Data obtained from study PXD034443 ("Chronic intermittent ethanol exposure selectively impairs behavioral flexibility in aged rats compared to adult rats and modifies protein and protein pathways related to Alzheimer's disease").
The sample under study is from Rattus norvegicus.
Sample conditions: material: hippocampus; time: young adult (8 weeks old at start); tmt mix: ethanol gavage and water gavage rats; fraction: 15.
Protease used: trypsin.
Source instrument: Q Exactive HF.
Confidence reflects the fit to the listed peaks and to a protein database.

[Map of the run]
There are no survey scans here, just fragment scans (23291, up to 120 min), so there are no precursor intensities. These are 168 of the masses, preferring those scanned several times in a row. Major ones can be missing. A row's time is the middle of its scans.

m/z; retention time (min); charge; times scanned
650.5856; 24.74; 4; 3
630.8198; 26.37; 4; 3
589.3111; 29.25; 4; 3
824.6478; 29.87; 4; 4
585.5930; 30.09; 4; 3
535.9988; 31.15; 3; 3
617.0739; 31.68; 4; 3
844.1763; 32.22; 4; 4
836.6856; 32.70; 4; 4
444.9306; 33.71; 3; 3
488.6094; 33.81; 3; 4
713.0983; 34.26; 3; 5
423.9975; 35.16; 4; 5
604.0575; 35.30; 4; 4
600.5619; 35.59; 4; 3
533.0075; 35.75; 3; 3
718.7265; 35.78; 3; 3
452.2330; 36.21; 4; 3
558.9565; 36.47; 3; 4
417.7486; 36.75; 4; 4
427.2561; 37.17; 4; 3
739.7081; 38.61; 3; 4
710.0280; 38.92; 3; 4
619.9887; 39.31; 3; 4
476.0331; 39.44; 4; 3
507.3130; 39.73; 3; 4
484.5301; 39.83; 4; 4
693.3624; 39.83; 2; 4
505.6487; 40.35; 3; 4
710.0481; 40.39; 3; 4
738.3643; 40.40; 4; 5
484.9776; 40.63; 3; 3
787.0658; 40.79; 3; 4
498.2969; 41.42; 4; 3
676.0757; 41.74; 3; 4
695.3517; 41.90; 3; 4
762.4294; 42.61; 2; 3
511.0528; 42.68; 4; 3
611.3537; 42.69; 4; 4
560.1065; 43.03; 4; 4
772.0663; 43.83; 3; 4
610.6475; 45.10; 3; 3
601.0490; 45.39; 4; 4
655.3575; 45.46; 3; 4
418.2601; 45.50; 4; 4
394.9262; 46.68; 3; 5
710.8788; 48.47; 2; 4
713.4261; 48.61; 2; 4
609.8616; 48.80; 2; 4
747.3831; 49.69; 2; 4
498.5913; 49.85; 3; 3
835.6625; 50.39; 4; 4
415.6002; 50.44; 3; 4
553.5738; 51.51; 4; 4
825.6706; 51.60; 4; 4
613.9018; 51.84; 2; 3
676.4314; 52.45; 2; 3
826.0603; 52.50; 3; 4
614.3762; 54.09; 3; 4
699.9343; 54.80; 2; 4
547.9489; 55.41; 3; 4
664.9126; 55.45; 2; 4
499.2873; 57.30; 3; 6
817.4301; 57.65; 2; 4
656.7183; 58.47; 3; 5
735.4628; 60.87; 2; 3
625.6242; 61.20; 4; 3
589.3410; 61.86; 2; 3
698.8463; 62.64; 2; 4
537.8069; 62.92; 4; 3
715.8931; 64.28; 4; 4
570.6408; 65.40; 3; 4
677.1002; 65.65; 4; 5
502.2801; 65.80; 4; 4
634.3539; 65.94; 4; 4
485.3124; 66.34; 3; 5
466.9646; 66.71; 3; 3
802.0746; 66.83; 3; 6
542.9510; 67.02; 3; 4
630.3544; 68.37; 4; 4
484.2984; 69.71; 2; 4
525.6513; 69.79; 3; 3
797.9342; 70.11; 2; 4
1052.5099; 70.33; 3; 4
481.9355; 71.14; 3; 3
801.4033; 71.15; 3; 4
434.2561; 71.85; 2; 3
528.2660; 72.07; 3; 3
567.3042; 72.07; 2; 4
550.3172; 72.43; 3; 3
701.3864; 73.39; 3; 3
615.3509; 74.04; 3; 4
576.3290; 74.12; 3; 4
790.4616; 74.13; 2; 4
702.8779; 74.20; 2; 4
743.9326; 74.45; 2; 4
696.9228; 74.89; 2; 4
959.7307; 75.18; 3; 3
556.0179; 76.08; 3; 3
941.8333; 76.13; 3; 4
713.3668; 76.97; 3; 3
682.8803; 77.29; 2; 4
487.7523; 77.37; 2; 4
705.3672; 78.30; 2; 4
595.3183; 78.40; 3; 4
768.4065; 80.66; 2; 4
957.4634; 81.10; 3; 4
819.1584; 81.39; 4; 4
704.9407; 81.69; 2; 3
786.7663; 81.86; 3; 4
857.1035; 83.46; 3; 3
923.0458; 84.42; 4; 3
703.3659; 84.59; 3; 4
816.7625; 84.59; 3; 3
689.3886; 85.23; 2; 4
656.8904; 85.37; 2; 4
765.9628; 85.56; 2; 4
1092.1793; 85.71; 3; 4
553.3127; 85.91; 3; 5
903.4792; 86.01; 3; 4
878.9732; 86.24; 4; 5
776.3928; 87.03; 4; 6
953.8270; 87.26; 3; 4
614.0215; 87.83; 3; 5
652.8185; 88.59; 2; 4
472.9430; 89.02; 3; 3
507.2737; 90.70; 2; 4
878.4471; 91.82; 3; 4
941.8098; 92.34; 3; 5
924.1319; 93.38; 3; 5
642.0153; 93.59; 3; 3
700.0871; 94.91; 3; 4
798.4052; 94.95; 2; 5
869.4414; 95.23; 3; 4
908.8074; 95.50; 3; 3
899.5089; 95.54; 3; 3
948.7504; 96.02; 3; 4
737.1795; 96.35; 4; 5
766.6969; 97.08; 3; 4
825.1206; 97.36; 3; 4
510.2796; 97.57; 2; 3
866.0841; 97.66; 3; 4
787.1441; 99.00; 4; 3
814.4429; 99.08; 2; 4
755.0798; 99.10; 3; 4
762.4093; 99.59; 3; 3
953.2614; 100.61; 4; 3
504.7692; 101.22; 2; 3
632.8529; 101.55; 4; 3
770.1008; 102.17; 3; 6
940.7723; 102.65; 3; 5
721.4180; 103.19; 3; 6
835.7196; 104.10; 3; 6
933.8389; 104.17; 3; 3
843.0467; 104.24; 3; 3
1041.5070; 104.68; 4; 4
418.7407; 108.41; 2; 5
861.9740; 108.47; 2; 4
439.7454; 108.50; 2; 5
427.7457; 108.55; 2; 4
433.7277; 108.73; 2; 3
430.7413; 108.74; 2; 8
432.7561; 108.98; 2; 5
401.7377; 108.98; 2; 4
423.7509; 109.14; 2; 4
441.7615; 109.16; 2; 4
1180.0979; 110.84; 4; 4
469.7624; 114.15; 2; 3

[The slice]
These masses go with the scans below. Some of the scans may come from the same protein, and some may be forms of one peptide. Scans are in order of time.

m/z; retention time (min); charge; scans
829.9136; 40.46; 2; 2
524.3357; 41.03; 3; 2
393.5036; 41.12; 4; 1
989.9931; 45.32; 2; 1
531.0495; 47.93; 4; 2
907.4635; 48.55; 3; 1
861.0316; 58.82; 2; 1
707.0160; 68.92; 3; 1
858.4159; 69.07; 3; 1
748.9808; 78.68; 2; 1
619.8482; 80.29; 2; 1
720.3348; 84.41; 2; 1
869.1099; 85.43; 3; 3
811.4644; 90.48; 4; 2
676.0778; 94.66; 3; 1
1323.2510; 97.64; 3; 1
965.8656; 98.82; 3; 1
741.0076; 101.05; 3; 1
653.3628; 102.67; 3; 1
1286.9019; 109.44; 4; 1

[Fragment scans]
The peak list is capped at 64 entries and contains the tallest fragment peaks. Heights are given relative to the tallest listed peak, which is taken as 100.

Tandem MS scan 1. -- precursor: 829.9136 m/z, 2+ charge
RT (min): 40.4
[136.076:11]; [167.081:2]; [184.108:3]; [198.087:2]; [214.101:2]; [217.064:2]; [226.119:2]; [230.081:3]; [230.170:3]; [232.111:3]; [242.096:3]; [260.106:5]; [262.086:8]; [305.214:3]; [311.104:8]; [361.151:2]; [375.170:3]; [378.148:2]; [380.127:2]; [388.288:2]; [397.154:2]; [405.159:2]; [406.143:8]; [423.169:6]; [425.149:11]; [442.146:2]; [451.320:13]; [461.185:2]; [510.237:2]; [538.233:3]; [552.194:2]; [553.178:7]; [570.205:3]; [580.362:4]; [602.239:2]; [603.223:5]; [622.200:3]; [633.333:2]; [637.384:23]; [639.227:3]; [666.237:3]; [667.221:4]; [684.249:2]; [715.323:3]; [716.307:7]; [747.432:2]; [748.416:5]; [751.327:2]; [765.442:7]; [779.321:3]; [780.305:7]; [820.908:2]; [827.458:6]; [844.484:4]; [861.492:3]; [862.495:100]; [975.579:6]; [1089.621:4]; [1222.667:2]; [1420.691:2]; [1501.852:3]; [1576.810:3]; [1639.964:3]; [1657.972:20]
Peaks accounted for:
451.320 y1 +K[TMTpro]
580.362 y2 +E
637.384 y3 +G
765.442 y4 +Q
862.495 y5 +P
975.579 y6 +L
1089.621 y7 +N
260.106 b2 +QM
423.169 b3 +Y
570.205 b4 +M[Oxidation]
684.249 b5 +N
747.432 y4-18
748.416 y4-17
844.484 y5-18
242.096 b2-18
405.159 b3-18
406.143 b3-17
552.194 b4-18
553.178 b4-17
666.237 b5-18
667.221 b5-17
779.321 b6-18
780.305 b6-17
232.111 a2
820.908 parent-18(2+)
226.119 int. PQ
262.086 int. M[Oxidation]N
311.104 int. YM[Oxidation]
375.170 int. M[Oxidation]NL
425.149 int. YM[Oxidation]N
442.146 int. MYM[Oxidation]
538.233 int. YM[Oxidation]NL
136.076 Y immonium
305.214 tag ion
Peptide: QMYM[Oxidation]NLPQGEK[TMTpro]
Assignment confidence: 99%
From: Glutamine synthetase (Glul, P09606)

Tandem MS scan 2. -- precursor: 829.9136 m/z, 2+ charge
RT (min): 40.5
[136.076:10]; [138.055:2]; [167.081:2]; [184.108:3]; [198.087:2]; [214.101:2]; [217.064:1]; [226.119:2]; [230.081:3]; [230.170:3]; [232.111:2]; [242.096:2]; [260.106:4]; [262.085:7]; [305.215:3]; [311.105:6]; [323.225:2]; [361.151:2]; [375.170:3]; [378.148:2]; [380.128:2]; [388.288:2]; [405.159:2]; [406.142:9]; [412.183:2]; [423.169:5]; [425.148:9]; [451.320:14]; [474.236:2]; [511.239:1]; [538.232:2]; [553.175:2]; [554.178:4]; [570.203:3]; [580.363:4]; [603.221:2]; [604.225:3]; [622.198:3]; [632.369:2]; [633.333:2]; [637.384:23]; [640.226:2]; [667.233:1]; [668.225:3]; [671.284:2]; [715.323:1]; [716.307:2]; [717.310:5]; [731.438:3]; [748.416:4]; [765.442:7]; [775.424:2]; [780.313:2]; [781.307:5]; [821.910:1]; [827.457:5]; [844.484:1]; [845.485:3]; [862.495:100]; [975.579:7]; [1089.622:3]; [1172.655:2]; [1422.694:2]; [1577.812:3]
The same precursor as scan 1 and at about the same time. Shared peaks include scan 1's b4, y1, y2, y3, y4, y5, y6 and y7.
Peaks accounted for:
451.320 y1 +K[TMTpro]
580.363 y2 +E
637.384 y3 +G
765.442 y4 +Q
862.495 y5 +P
975.579 y6 +L
1089.622 y7 +N
260.106 b2 +QM
423.169 b3 +Y
570.203 b4 +M[Oxidation]
748.416 y4-17
844.484 y5-18
1172.655 y8-64
242.096 b2-18
405.159 b3-18
406.142 b3-17
553.175 b4-17
232.111 a2
226.119 int. PQ
262.085 int. M[Oxidation]N
311.105 int. YM[Oxidation]
375.170 int. M[Oxidation]NL
412.183 int. PQGE
425.148 int. YM[Oxidation]N
538.232 int. YM[Oxidation]NL
136.076 Y immonium
305.215 tag ion
Peptide: QMYM[Oxidation]NLPQGEK[TMTpro]
Assignment confidence: 99%
From: Glutamine synthetase (Glul, P09606)

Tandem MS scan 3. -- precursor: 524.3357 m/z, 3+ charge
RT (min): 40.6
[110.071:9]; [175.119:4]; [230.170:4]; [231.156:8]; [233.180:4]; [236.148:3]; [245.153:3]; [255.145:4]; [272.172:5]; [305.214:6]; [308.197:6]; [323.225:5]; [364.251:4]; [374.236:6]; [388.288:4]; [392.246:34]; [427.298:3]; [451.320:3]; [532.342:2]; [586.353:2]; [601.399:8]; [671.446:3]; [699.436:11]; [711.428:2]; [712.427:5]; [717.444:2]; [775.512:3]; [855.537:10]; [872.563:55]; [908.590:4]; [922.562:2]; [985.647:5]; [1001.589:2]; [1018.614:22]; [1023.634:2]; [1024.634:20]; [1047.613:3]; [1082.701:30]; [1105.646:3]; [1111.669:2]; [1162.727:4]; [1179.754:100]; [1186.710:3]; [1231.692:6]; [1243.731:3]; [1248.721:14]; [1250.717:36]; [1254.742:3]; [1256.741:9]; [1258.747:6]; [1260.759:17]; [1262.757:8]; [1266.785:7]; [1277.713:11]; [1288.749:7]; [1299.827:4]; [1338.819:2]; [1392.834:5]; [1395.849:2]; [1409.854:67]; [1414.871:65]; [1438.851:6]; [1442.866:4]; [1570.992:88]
Peaks accounted for:
175.119 y1 +R
272.172 y2 +P
775.512 y4 +AK[TMTpro]
872.563 y5 +P
985.647 y6 +I
1082.701 y7 +P
1179.754 y8 +P
392.246 b1 +[TMTpro]-S
586.353 b3 +PP
699.436 b4 +I
1299.827 b7 +PAK[TMTpro]
255.145 y2-17
855.537 y5-17
1162.727 y8-17
364.251 a1
1570.992 parent
308.197 int. PPI
601.399 int. PAK[TMTpro]
908.590 int. PPIPAK[TMTpro]
305.214 tag ion
Peptide: [TMTpro]-SPPIPAK[TMTpro]PR
Assignment confidence: 99%
From: Myelin-associated oligodendrocyte basic protein (Mobp, Q63327)

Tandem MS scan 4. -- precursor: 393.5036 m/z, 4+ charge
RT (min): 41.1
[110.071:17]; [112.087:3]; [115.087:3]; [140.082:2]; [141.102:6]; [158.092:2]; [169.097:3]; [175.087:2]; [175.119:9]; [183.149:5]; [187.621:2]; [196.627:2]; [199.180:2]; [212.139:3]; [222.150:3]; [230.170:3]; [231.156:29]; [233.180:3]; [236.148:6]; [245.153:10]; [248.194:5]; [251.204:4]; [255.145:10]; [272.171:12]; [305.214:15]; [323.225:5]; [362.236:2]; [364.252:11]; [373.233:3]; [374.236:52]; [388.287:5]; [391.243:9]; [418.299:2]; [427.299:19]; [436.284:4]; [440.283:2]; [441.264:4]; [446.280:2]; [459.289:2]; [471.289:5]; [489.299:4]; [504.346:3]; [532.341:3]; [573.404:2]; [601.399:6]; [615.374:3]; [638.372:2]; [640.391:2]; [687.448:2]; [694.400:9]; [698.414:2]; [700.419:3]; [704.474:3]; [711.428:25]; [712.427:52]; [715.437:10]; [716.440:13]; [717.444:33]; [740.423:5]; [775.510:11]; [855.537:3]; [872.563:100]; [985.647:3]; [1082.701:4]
Same neutral mass as scan 3, in a different charge state. Shared peaks include that scan's y1, y2, y4, y5, y6 and y7.
Peaks accounted for:
175.119 y1 +R
272.171 y2 +P
704.474 y3 +K[TMTpro]
775.510 y4 +A
872.563 y5 +P
985.647 y6 +I
1082.701 y7 +P
489.299 b2 +[TMTpro]-SP
158.092 y1-17
255.145 y2-17
687.448 y3-17
855.537 y5-17
471.289 b2-18
364.252 a1
601.399 int. PAK[TMTpro]
112.087 R-17 immonium
305.214 tag ion
Peptide: [TMTpro]-SPPIPAK[TMTpro]PR
Assignment confidence: 99%
From: Myelin-associated oligodendrocyte basic protein (Mobp, Q63327)

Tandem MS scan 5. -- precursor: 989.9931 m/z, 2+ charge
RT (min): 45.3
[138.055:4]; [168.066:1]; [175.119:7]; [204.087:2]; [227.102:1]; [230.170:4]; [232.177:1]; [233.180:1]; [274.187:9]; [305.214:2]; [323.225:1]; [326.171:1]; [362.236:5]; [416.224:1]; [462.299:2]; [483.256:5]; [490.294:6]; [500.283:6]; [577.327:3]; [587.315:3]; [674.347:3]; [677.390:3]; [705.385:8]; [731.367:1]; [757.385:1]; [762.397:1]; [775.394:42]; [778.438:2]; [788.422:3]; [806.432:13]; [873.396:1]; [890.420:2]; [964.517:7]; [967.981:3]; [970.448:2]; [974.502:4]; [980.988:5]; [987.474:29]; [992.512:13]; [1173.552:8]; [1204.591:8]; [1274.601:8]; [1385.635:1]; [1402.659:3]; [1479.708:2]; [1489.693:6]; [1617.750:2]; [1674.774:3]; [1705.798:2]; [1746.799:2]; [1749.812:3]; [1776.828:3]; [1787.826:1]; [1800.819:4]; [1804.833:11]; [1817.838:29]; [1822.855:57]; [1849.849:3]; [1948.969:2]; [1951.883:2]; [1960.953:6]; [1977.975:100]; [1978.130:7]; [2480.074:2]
Peaks accounted for:
175.119 y1 +R
274.187 y2 +V
500.283 y4 +PE
587.315 y5 +S
674.347 y6 +S
775.394 y7 +T
890.420 y8 +D
987.474 y9 +P
1173.552 y10 +W
1274.601 y11 +T
1402.659 y12 +Q
1489.693 y13 +S
1617.750 y14 +Q
362.236 b1 +[TMTpro]-G
490.294 b2 +Q
577.327 b3 +S
705.385 b4 +Q
806.432 b5 +T
992.512 b6 +W
1204.591 b8 +PD
1479.708 b11 +TSS
1705.798 b13 +PE
483.256 y4-17
757.385 y7-18
873.396 y8-17
970.448 y9-17
1385.635 y12-17
788.422 b5-18
974.502 b6-18
1787.826 b14-17
462.299 a2
677.390 a4
778.438 a5
964.517 a6
980.988 parent-18(2+)
227.102 int. PE
326.171 int. PEV
305.214 tag ion
Peptide: [TMTpro]-GQSQTWPDTSSPEVR
Assignment confidence: 99%
From: Serine/arginine repetitive matrix 2 (Srrm2, A0A8I6A2Y2)

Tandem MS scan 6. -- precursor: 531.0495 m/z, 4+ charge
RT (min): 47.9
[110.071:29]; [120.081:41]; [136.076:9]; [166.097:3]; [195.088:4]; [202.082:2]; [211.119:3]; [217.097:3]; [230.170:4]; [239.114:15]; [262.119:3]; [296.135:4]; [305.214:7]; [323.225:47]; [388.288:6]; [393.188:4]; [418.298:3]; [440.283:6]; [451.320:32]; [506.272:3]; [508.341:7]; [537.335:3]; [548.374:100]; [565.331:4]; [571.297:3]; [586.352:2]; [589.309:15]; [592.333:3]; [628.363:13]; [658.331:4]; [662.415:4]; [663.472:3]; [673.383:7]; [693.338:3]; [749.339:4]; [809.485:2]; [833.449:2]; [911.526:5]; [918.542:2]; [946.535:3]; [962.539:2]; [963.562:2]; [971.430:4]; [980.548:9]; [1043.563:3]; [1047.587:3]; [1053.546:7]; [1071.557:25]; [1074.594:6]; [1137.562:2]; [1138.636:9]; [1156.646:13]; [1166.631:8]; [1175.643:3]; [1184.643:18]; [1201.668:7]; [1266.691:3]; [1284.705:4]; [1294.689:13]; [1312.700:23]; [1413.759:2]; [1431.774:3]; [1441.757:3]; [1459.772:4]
Peaks accounted for:
451.320 y1 +K[TMTpro]
548.374 y2 +P
662.415 y3 +N
809.485 y4 +F
911.526 b6
1071.557 b7 +C[Carbamidomethyl]
1184.643 b8 +L
1312.700 b9 +Q
1459.772 b10 +F
1053.546 b7-18
1166.631 b8-18
1294.689 b9-18
1441.757 b10-18
1043.563 a7
1156.646 a8
1284.705 a9
1431.774 a10
262.119 int. FN
110.071 H immonium
120.081 F immonium
305.214 tag ion
Peptide: [TMTpro]-HTGPITC[Carbamidomethyl]LQFNPK[TMTpro]
Assignment confidence: 99%
From: WD repeat-containing protein 82 (Wdr82, M0R565)

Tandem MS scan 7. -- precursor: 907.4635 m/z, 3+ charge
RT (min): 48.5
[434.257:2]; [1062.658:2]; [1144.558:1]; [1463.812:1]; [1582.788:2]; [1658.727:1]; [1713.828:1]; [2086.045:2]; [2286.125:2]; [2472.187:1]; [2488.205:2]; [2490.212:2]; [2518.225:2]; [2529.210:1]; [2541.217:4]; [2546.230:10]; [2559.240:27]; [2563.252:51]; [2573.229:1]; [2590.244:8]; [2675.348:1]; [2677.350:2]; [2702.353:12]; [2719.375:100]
Peaks accounted for:
1062.658 y7
1463.812 y11
434.257 b1 +[TMTpro]-E
1658.727 b13
Peptide: [TMTpro]-EAEAQAAMEANSEGSLTRPK[TMTpro] plus a sodium ion in place of a proton (+21.982 Da), site not determined
Assignment confidence: 40%
From: Complexin-1 (Cplx1, P63041), if the peptide is right

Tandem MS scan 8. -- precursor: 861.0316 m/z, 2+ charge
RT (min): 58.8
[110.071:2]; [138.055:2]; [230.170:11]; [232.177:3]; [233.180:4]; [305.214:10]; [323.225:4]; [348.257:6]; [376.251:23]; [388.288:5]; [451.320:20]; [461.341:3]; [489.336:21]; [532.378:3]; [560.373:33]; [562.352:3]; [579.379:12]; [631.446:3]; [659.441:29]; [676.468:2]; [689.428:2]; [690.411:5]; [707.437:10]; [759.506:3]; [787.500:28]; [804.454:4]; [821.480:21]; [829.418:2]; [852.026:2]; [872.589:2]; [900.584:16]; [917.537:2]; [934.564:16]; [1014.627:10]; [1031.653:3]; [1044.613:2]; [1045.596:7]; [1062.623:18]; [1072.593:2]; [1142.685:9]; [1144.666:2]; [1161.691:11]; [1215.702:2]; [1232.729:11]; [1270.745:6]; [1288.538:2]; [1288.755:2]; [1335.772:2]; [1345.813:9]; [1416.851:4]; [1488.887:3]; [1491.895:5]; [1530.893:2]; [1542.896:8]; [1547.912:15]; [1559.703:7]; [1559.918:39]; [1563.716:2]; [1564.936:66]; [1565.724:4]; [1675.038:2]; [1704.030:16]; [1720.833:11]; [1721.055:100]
Peaks accounted for:
451.320 y1 +K[TMTpro]
579.379 y2 +Q
707.437 y3 +Q
821.480 y4 +N
934.564 y5 +L
1062.623 y6 +Q
1161.691 y7 +V
1232.729 y8 +A
1345.813 y9 +L
376.251 b1 +[TMTpro]-A
489.336 b2 +L
560.373 b3 +A
659.441 b4 +V
787.500 b5 +Q
900.584 b6 +L
1014.627 b7 +N
1142.685 b8 +Q
1270.745 b9 +Q
562.352 y2-17
689.428 y3-18
690.411 y3-17
804.454 y4-17
917.537 y5-17
1045.596 y6-17
1144.666 y7-17
1215.702 y8-17
348.257 a1
461.341 a2
532.378 a3
631.446 a4
759.506 a5
872.589 a6
852.026 parent-18(2+)
1721.055 parent
305.214 tag ion
Peptide: [TMTpro]-ALAVQLNQQK[TMTpro]
Assignment confidence: 99%
From: Dystonin (Dst, A0A8I5ZQD4)

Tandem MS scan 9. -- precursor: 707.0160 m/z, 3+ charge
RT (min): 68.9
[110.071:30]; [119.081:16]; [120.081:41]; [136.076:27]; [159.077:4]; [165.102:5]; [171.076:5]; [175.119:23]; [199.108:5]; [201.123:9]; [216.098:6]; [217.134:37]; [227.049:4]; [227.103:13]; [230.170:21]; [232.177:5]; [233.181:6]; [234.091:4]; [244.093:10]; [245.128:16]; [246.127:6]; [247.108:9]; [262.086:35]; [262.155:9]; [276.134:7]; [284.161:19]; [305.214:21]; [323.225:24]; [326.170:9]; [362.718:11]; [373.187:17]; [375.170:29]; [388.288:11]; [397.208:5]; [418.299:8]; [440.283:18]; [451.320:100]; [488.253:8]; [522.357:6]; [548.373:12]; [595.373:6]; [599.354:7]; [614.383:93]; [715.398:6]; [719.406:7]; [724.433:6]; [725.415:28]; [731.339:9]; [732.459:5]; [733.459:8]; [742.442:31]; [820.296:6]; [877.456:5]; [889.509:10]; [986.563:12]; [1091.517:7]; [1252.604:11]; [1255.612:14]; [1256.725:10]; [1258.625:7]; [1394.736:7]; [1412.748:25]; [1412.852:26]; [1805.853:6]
Peaks accounted for:
451.320 y1 +K[TMTpro]
614.383 y2 +Y
742.442 y3 +Q
889.509 y4 +F
986.563 y5 +P
262.086 b2 +TC[Carbamidomethyl]
375.170 b3 +L
488.253 b4 +L
731.339 b6 +NE
724.433 y3-18
725.415 y3-17
234.091 a2
159.077 int. TG
199.108 int. EP-28
216.098 int. NE-28
217.134 int. PF-28
227.103 int. EP
244.093 int. NE
245.128 int. PF
276.134 int. FQ
373.187 int. PFQ
120.081 F immonium
136.076 Y immonium
305.214 tag ion
Peptide: TC[Carbamidomethyl]LLNETGDEPFQYK[TMTpro]
Assignment confidence: 99%
From: Glutamine synthetase (Glul, P09606)

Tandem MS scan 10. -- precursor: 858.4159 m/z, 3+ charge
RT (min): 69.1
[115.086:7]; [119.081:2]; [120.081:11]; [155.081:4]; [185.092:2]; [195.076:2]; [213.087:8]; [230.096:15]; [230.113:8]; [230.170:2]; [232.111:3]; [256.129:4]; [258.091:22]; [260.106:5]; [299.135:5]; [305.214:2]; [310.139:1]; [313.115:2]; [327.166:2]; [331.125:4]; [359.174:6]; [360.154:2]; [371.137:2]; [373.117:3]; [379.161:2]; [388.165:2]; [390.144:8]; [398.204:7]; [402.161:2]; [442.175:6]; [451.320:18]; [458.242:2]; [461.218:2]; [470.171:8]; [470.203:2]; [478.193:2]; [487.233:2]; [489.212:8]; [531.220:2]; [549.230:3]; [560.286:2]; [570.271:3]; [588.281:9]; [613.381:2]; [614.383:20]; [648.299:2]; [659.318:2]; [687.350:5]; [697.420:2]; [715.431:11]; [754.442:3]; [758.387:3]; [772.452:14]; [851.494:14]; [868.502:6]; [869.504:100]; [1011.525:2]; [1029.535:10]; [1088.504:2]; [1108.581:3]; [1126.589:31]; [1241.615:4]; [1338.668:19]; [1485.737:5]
Peaks accounted for:
451.320 y1 +K[TMTpro]
614.383 y2 +Y
715.431 y3 +T
772.452 y4 +G
869.504 y5 +P
1029.535 y6 +C[Carbamidomethyl]
1126.589 y7 +P
1241.615 y8 +D
1338.668 y9 +P
1485.737 y10 +F
230.113 b2 +TQ
390.144 b3 +C[Carbamidomethyl]
489.212 b4 +V
588.281 b5 +V
687.350 b6 +V
758.387 b7 +A
1088.504 b11
697.420 y3-18
754.442 y4-18
851.494 y5-18
1011.525 y6-18
1108.581 y7-18
213.087 b2-17
373.117 b3-17
570.271 b5-18
461.218 a4
560.286 a5
155.081 int. PG
230.096 int. PC[Carbamidomethyl]-28
232.111 int. C[Carbamidomethyl]V-28
256.129 int. PGT
258.091 int. PC[Carbamidomethyl]
260.106 int. C[Carbamidomethyl]V
310.139 int. PDP
331.125 int. AGSD
359.174 int. C[Carbamidomethyl]VV
360.154 int. FPD
388.165 int. QC[Carbamidomethyl]V
458.242 int. C[Carbamidomethyl]VVV
470.171 int. PDPC[Carbamidomethyl]
487.233 int. QC[Carbamidomethyl]VV
120.081 F immonium
305.214 tag ion
Peptide: TQC[Carbamidomethyl]VVVAGSDAFPDPC[Carbamidomethyl]PGTYK[TMTpro]
Assignment confidence: 99%
From: Adhesion G protein-coupled receptor L1 (Adgrl1, O88917)

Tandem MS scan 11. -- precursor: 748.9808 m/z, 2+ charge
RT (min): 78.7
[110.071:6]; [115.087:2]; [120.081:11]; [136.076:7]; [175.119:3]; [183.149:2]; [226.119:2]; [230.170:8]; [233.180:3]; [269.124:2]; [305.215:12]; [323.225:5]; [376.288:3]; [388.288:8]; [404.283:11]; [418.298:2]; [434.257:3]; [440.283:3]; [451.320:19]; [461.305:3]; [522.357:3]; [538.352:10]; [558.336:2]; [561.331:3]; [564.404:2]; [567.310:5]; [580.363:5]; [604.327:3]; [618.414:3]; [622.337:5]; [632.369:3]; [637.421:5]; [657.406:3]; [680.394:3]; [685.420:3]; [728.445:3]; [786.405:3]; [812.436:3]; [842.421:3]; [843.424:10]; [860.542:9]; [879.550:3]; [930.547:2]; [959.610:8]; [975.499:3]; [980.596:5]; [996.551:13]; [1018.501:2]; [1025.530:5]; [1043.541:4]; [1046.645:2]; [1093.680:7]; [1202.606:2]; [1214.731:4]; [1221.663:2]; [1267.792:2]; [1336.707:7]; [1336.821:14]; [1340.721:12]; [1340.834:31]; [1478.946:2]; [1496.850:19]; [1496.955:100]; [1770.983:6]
Peaks accounted for:
451.320 y1 +K[TMTpro]
538.352 y2 +S
637.421 y3 +V
879.550 y5 +EL
980.596 y6 +T
1093.680 y7 +L
404.283 b1 +[TMTpro]-V
618.414 b3 +LT
860.542 b5 +EL
959.610 b6 +V
1046.645 b7 +S
376.288 a1
1496.955 parent
305.215 tag ion
Peptide: [TMTpro]-VLTELVSK[TMTpro]
Assignment confidence: 99%
From: Retinoic acid receptor RXR-beta (Rxrb, P49743) (or a close relative)

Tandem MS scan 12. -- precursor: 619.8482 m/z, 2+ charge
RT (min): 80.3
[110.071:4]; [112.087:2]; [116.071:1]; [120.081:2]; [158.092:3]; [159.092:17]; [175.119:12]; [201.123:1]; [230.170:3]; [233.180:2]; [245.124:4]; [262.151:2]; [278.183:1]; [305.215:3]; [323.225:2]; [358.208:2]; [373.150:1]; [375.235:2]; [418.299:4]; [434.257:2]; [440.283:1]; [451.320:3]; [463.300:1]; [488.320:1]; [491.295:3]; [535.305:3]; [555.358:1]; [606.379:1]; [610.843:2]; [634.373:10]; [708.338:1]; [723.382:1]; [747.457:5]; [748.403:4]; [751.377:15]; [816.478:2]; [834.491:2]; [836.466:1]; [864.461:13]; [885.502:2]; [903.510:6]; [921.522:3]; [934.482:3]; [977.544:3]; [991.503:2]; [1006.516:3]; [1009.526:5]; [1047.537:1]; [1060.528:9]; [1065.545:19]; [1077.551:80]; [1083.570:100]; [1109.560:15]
Peaks accounted for:
175.119 y1 +R
262.151 y2 +S
375.235 y3 +L
488.320 y4 +L
748.403 y6 +EM
491.295 b1 +[TMTpro]-W
751.377 b3 +EM
864.461 b4 +L
977.544 b5 +L
158.092 y1-17
245.124 y2-17
358.208 y3-17
463.300 a1
723.382 a3
836.466 a4
610.843 parent-18(2+)
112.087 R-17 immonium
159.092 W immonium
305.215 tag ion
Peptide: [TMTpro]-WEMLLSR
Assignment confidence: 98%
From: Dystonin (Dst, A0A8I5ZQD4)

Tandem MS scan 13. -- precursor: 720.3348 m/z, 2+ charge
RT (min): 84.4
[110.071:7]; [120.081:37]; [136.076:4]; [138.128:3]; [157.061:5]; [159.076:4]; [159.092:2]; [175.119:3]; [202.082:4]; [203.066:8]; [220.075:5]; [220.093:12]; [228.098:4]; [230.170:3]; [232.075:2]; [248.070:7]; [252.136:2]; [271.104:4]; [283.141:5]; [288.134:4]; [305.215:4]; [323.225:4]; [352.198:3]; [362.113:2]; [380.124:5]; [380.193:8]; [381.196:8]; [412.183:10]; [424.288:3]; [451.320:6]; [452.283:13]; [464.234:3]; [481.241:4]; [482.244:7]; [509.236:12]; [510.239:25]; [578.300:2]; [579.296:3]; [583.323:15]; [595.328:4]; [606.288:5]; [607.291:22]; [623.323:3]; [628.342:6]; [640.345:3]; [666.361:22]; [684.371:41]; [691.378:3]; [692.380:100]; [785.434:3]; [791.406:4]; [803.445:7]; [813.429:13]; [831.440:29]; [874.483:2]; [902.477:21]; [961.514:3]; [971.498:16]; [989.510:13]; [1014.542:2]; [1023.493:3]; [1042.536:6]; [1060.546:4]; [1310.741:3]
Peaks accounted for:
220.093 y2 +SN
380.124 y3 +C[Carbamidomethyl]
452.283 b1 +[TMTpro]-F
583.323 b2 +M
684.371 b3 +T
831.440 b4 +F
902.477 b5 +A
989.510 b6 +S
1060.546 b7 +A
202.082 y2-18
203.066 y2-17
362.113 y3-18
666.361 b3-18
813.429 b4-18
971.498 b6-18
1042.536 b7-18
424.288 a1
803.445 a4
874.483 a5
961.514 a6
159.076 int. AS
220.075 int. C[Carbamidomethyl]S-28
232.075 int. AC[Carbamidomethyl]
248.070 int. C[Carbamidomethyl]S
120.081 F immonium
305.215 tag ion
Peptide: [TMTpro]-FMTFASAC[Carbamidomethyl]SN
Assignment confidence: 99%
From: WD repeat-containing protein 82 (Wdr82, M0R565)

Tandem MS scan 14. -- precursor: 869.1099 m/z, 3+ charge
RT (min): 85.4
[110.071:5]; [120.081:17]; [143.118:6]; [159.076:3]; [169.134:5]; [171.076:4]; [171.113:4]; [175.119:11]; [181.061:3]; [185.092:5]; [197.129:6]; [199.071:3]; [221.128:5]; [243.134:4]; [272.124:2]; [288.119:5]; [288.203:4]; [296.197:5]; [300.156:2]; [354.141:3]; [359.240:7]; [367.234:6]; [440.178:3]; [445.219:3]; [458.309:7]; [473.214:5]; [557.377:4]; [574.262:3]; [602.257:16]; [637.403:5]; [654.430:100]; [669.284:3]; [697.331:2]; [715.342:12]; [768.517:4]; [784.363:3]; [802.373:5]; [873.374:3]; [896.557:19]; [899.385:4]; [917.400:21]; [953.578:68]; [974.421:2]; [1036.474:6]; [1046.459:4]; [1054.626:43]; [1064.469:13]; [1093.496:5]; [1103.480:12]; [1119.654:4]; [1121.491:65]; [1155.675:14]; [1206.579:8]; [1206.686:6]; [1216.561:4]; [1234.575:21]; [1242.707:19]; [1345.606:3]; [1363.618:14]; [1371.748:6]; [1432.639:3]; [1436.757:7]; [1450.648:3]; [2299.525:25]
Peaks accounted for:
175.119 y1 +R
288.203 y2 +I
359.240 y3 +A
458.309 y4 +V
557.377 y5 +V
654.430 y6 +P
896.557 y8 +EI
953.578 y9 +G
1054.626 y10 +T
1155.675 y11 +T
1242.707 y12 +S
1371.748 y13 +E
473.214 b4
602.257 b5 +E
715.342 b6 +L
802.373 b7 +S
917.400 b8 +D
1064.469 b9 +F
1121.491 b10 +G
1234.575 b11 +L
1363.618 b12 +E
1450.648 b13 +S
637.403 y6-17
697.331 b6-18
784.363 b7-18
899.385 b8-18
1046.459 b9-18
1103.480 b10-18
1216.561 b11-18
1345.606 b12-18
1432.639 b13-18
221.128 a2
445.219 a4
574.262 a5
1036.474 a9
1093.496 a10
1206.579 a11
143.118 int. GL-28
159.076 int. TG
169.134 int. PV-28
171.113 int. GL
197.129 int. PV
243.134 int. EL
288.119 int. TGE
296.197 int. PVV
300.156 int. GLE
354.141 int. SHE
367.234 int. PVVA
110.071 H immonium
120.081 F immonium
Peptide: TFSHELSDFGLESTTGEIPVVAIR
Assignment confidence: 99%
From: Protein disulfide-isomerase A3 (Pdia3, P11598)

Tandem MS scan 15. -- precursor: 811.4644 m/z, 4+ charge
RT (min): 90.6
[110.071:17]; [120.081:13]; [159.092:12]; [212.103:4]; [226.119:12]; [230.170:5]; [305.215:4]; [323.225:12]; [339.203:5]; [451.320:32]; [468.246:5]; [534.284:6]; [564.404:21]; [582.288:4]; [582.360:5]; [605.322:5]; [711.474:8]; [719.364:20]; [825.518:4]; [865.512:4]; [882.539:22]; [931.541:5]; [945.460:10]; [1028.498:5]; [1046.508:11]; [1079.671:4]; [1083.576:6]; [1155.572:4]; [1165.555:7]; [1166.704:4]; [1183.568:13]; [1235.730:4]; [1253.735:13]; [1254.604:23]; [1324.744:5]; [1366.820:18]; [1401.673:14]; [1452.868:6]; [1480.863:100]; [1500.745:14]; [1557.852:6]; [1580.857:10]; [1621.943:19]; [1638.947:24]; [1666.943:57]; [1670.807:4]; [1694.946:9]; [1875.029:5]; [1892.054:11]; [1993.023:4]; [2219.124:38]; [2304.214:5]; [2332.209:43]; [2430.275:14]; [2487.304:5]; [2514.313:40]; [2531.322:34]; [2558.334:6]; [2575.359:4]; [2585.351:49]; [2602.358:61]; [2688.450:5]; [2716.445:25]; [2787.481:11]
Peaks accounted for:
451.320 y1 +K[TMTpro]
564.404 y2 +I
711.474 y3 +F
825.518 y4 +N
882.539 y5 +G
1079.671 b4
1166.704 b5 +S
1253.735 b6 +S
1366.820 b7 +L
1480.863 b8 +N
1666.943 b9 +W
1892.054 b11 +PQ
865.512 y5-17
1235.730 b6-18
1875.029 b11-17
1452.868 a8
1638.947 a9
339.203 int. PQL
468.246 int. PQLE
582.288 int. PQLEN
120.081 F immonium
159.092 W immonium
305.215 tag ion
Peptide: [TMTpro]-K[TMTpro]VNESSLNWPQLENIGNFIK[TMTpro]
Assignment confidence: 99%
From: Calponin-3 (Cnn3, P37397)

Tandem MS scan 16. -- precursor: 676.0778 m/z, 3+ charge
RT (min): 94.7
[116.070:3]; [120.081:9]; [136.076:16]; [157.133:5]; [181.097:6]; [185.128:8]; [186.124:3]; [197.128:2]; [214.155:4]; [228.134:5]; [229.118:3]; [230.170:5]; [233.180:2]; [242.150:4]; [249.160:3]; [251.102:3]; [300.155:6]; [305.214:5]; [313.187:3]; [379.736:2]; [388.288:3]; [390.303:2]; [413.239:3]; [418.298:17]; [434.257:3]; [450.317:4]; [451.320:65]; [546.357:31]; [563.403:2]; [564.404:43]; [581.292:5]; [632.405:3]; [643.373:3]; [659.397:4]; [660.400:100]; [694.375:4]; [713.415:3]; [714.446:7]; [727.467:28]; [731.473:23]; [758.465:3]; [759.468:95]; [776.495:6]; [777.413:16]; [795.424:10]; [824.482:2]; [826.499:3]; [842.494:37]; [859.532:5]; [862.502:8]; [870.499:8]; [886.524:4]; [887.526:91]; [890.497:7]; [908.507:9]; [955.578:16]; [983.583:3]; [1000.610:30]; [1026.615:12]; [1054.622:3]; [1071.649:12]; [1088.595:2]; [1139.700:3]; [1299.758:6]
Peaks accounted for:
451.320 y1 +K[TMTpro]
564.404 y2 +L
727.467 y3 +Y
842.494 y4 +D
955.578 y5 +L
1026.615 y6 +A
1139.700 y7 +I
418.298 b1 +[TMTpro]-L
546.357 b2 +Q
660.400 b3 +N
759.468 b4 +V
887.526 b5 +Q
1000.610 b6 +I
1071.649 b7 +A
1299.758 b9 +LD
824.482 y4-18
413.239 y4-17(2+)
643.373 b3-17
870.499 b5-17
983.583 b6-17
1054.622 b7-17
390.303 a1
632.405 a3
731.473 a4
859.532 a5
157.133 int. IA-28
185.128 int. IA
214.155 int. QI-28
228.134 int. VQ
229.118 int. LD
242.150 int. QI
300.155 int. ALD
313.187 int. QIA
136.076 Y immonium
305.214 tag ion
Peptide: [TMTpro]-LQNVQIALDYLK[TMTpro]
Assignment confidence: 99%
From: Dystonin (Dst, A0A8I5ZQD4)

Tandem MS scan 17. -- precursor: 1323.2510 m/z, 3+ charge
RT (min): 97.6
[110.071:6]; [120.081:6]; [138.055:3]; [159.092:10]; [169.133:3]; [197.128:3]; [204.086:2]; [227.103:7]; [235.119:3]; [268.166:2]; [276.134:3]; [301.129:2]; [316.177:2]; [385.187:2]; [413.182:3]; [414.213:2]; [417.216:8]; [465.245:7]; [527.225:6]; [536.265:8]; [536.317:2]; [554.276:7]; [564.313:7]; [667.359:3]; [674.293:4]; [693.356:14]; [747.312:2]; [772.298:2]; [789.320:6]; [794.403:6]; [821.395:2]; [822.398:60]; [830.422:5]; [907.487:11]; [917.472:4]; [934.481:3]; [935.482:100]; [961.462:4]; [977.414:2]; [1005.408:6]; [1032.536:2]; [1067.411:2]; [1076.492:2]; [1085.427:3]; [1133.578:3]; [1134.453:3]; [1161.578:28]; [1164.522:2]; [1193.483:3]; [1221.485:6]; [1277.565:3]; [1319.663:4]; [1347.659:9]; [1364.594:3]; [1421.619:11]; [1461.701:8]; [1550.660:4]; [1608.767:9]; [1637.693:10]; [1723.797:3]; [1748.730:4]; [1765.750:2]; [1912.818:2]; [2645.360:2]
Peaks accounted for:
417.216 y4
554.276 y5 +H
667.359 y6 +L
830.422 y7 +Y
961.462 y8 +M
1076.492 y9 +D
1277.565 y11 +NS
1364.594 y12 +S
1421.619 y13 +G
1550.660 y14 +E
1637.693 y15 +S
1765.750 y16 +Q
1912.818 y17 +F
465.245 b1 +[TMTpro]-C[Carbamidomethyl]
564.313 b2 +V
693.356 b3 +E
822.398 b4 +E
935.482 b5 +L
1032.536 b6 +P
1161.578 b7 +E
1347.659 b8 +W
1461.701 b9 +N
1608.767 b10 +F
1723.797 b11 +D
674.293 y12-17(2+)
1748.730 y16-17
917.472 b5-18
536.317 a2
794.403 a4
907.487 a5
1133.578 a7
1319.663 a8
169.133 int. PV-28
197.128 int. PV
227.103 int. PE
235.119 int. HP
268.166 int. PVA
276.134 int. FQ
301.129 int. WN
413.182 int. PEW
414.213 int. YLH
527.225 int. PEWN
789.320 int. PEWNFD
110.071 H immonium
120.081 F immonium
159.092 W immonium
Peptide: [TMTpro]-C[Carbamidomethyl]VEELPEWNFDGSSTFQSEGSNSDMYLHPVAM
Assignment confidence: 99%
From: Glutamine synthetase (Glul, P09606)

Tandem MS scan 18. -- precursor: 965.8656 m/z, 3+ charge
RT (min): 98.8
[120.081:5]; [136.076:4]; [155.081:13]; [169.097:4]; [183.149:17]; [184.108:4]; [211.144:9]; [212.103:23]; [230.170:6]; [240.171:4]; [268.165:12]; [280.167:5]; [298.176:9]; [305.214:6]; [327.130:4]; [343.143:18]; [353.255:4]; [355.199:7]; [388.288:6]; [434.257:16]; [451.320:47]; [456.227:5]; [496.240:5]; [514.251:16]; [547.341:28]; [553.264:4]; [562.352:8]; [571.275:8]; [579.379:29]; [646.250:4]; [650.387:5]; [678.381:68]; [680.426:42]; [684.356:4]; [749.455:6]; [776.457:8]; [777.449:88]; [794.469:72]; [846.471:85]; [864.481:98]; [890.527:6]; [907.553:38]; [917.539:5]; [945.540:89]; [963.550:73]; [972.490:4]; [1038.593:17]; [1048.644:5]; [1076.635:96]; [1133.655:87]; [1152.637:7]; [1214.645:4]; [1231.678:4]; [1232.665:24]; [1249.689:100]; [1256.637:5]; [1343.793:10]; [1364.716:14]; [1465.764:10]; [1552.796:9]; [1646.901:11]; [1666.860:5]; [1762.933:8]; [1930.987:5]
Peaks accounted for:
451.320 y1 +K[TMTpro]
579.379 y2 +Q
680.426 y3 +T
794.469 y4 +N
907.553 y5 +L
1038.593 y6 +M
1152.637 y7 +N
1249.689 y8 +P
1364.716 y9 +D
1465.764 y10 +T
1552.796 y11 +S
1762.933 y13 +PL
1231.678 y20(2+)
434.257 b1 +[TMTpro]-E
547.341 b2 +L
678.381 b3 +M
777.449 b4 +V
864.481 b5 +S
963.550 b6 +V
1076.635 b7 +L
1133.655 b8 +G
1343.793 b10 +PL
1646.901 b13 +STD
562.352 y2-17
776.457 y4-18
890.527 y5-17
1232.665 y8-17
846.471 b5-18
945.540 b6-18
650.387 a3
749.455 a4
1048.644 a7
155.081 int. GP
183.149 int. PL-28
184.108 int. PN-28
211.144 int. PL
212.103 int. PN
268.165 int. LGP
280.167 int. PLS-18
298.176 int. PLS
327.130 int. DPN
343.143 int. PNM
355.199 int. GPLS
456.227 int. PNML
514.251 int. PLSTD
305.214 tag ion
Peptide: [TMTpro]-ELMVSVLGPLSTDPNMLNTQK[TMTpro]
Assignment confidence: 99%
From: Dystonin (Dst, A0A8I5ZQD4)

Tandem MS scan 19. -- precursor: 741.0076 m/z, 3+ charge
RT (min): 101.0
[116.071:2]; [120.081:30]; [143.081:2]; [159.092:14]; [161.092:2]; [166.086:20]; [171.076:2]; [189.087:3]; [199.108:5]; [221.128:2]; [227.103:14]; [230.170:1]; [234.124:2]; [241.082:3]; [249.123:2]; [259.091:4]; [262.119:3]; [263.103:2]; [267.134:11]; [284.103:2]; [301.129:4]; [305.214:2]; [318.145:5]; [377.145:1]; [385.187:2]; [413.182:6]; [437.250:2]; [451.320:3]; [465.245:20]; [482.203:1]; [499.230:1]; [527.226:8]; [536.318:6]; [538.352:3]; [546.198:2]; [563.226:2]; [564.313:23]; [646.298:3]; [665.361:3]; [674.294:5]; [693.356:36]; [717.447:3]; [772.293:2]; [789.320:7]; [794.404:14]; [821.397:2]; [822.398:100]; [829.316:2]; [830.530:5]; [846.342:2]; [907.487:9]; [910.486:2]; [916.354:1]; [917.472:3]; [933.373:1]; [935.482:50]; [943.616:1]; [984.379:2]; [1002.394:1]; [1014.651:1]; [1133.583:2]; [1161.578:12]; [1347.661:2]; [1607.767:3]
Against scan 17, this peptide measures about 1746.73 Da lighter. The peaks in common include that scan's b1, b2, b3, b4, b5, b7 and b8. Moved by the same mass: that scan's y17 to 166.086 (y1 here).
Peaks accounted for:
166.086 y1 +F
267.134 y2 +T
465.245 b1 +[TMTpro]-C[Carbamidomethyl]
564.313 b2 +V
693.356 b3 +E
822.398 b4 +E
935.482 b5 +L
1161.578 b7 +PE
1347.661 b8 +W
249.123 y2-18
917.472 b5-18
437.250 a1
536.318 a2
665.361 a3
794.404 a4
907.487 a5
1133.583 a7
161.092 int. ST-28
171.076 int. ST-18
189.087 int. ST
199.108 int. PE-28
227.103 int. PE
234.124 int. NF-28
241.082 int. EE-18
259.091 int. EE
262.119 int. NF
263.103 int. FD
301.129 int. WN
377.145 int. NFD
413.182 int. PEW
527.226 int. PEWN
563.226 int. WNFD
674.294 int. PEWNF
789.320 int. PEWNFD
120.081 F immonium
159.092 W immonium
305.214 tag ion
Peptide: [TMTpro]-C[Carbamidomethyl]VEELPEWNFDGSSTF
Assignment confidence: 99%
From: Glutamine synthetase (Glul, P09606)

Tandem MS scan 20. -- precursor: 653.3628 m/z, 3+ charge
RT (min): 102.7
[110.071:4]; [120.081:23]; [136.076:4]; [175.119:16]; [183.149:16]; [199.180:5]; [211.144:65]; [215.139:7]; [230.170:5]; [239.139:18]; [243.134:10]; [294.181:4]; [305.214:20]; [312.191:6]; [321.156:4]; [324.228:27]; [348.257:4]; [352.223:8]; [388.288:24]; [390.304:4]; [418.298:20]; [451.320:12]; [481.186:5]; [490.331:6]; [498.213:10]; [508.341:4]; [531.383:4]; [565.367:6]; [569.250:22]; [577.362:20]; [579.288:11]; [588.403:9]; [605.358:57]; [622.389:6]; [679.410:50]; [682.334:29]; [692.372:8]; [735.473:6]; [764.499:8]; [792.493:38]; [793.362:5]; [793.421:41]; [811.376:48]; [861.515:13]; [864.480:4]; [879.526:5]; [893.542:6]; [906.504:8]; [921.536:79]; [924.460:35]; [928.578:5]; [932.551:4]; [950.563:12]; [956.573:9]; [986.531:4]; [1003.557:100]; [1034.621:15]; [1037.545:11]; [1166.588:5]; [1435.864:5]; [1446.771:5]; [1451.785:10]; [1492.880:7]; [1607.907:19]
Peaks accounted for:
175.119 y1 +R
498.213 y3 +C[Carbamidomethyl]Y
569.250 y4 +A
682.334 y5 +L
811.376 y6 +E
924.460 y7 +I
1037.545 y8 +I
1166.588 y9 +E
418.298 b1 +[TMTpro]-I
565.367 b2 +F
622.389 b3 +G
679.410 b4 +G
792.493 b5 +L
921.536 b6 +E
1034.621 b7 +I
321.156 y2-17
481.186 y3-17
793.362 y6-18
390.304 a1
764.499 a5
893.542 a6
215.139 int. LE-28
243.134 int. LE
120.081 F immonium
136.076 Y immonium
305.214 tag ion
Peptide: [TMTpro]-IFGGLEIIELAC[Carbamidomethyl]YR
Assignment confidence: 99%
From: Lysocardiolipin acyltransferase 1 (Lclat1, A0ABK0LNG8)

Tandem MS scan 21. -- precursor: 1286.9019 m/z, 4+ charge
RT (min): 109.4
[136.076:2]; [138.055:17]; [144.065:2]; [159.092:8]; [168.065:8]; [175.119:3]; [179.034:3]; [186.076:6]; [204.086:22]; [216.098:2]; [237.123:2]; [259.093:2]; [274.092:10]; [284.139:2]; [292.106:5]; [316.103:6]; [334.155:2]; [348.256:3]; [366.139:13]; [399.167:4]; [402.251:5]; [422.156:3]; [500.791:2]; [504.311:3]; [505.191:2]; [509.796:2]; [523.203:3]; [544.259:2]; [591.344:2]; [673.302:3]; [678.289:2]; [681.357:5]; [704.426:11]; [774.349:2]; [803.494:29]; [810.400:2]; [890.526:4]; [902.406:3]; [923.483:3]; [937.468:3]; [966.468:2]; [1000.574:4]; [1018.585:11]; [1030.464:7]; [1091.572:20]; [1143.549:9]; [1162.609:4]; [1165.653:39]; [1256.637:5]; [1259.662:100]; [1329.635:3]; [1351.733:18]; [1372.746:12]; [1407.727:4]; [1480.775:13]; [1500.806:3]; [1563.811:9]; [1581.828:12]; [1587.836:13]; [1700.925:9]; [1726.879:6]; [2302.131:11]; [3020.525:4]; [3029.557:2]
Peaks accounted for:
175.119 y1 +R
681.357 y5
810.400 y6 +E
923.483 y7 +L
1091.572 y9 +PA
1162.609 y10 +A
1259.662 y11 +P
1372.746 y12 +L
1500.806 y13 +Q
1587.836 y14 +S
1700.925 y15 +I
3029.557 y25
504.311 b2 +[TMTpro]-AQ
591.344 b3 +S
704.426 b4 +L
803.494 b5 +V
890.526 b6 +S
1018.585 b7 +Q
1165.653 b8 +F
1351.733 b9 +W
1480.775 b10 +E
1581.828 b11 +T
2302.131 b16
1000.574 b7-18
1563.811 b11-18
1726.879 b12-18
348.256 a1
216.098 int. QS
259.093 int. EE
284.139 int. WP
334.155 int. FW
422.156 int. YEE
523.203 int. ETYE
544.259 int. PWLM[Oxidation]
673.302 int. PWLM[Oxidation]E
774.349 int. PWLM[Oxidation]ET
136.076 Y immonium
159.092 W immonium
Peptide: [TMTpro]-AQSLVSQFWETYEELWPWLM[Oxidation]ETQQIISQLPAPALEYETLR
Assignment confidence: 98%
From: Dystonin (Dst, A0A8I5ZQD4)

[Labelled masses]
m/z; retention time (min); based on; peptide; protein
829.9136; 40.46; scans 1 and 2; QMYM[Oxidation]NLPQGEK[TMTpro]; Glul
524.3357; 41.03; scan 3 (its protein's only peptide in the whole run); [TMTpro]-SPPIPAK[TMTpro]PR; Mobp (rests on one peptide)
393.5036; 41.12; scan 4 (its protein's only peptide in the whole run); [TMTpro]-SPPIPAK[TMTpro]PR; Mobp (rests on one peptide)
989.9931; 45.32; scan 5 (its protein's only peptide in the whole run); [TMTpro]-GQSQTWPDTSSPEVR; Srrm2 (rests on one peptide)
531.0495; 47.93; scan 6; [TMTpro]-HTGPITC[Carbamidomethyl]LQFNPK[TMTpro]; Wdr82
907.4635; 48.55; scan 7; [TMTpro]-EAEAQAAMEANSEGSLTRPK[TMTpro] and a sodium ion in place of a proton (+21.982 Da), position not fixed by the fragments (only a guess); Cplx1, if the peptide is right
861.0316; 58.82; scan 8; [TMTpro]-ALAVQLNQQK[TMTpro]; Dst
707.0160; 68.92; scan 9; TC[Carbamidomethyl]LLNETGDEPFQYK[TMTpro]; Glul
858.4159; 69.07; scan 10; TQC[Carbamidomethyl]VVVAGSDAFPDPC[Carbamidomethyl]PGTYK[TMTpro]; Adgrl1
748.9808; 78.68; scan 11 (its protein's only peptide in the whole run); [TMTpro]-VLTELVSK[TMTpro]; Rxrb (or a close relative) (rests on one peptide)
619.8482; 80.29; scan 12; [TMTpro]-WEMLLSR; Dst
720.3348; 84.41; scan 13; [TMTpro]-FMTFASAC[Carbamidomethyl]SN; Wdr82
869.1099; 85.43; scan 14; TFSHELSDFGLESTTGEIPVVAIR; Pdia3
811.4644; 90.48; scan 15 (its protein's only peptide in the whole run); [TMTpro]-K[TMTpro]VNESSLNWPQLENIGNFIK[TMTpro]; Cnn3 (rests on one peptide)
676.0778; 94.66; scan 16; [TMTpro]-LQNVQIALDYLK[TMTpro]; Dst
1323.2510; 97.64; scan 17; [TMTpro]-C[Carbamidomethyl]VEELPEWNFDGSSTFQSEGSNSDMYLHPVAM; Glul
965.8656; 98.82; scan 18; [TMTpro]-ELMVSVLGPLSTDPNMLNTQK[TMTpro]; Dst
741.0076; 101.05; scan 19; [TMTpro]-C[Carbamidomethyl]VEELPEWNFDGSSTF; Glul
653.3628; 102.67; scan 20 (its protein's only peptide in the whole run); [TMTpro]-IFGGLEIIELAC[Carbamidomethyl]YR; Lclat1 (rests on one peptide)
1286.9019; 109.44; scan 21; [TMTpro]-AQSLVSQFWETYEELWPWLM[Oxidation]ETQQIISQLPAPALEYETLR; Dst

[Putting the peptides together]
- Scans 1, 2, 9, 17 and 19: 4 peptides of Glutamine synthetase (Glul, P09606). These scans cover residues 15-25, 53-84 and 358-372 of its 373 residues.
- Scans 6 and 13: 2 peptides of WD repeat-containing protein 82 (Wdr82, M0R565). These scans cover residues 281-303 of its 314 residues.
- Scans 8, 12, 16, 18 and 21: 5 peptides of Dystonin (Dst, A0A8I5ZQD4). These scans cover residues 271-282, 1503-1512, 4738-4758, 5575-5581 and 6028-6067 of its 7701 residues.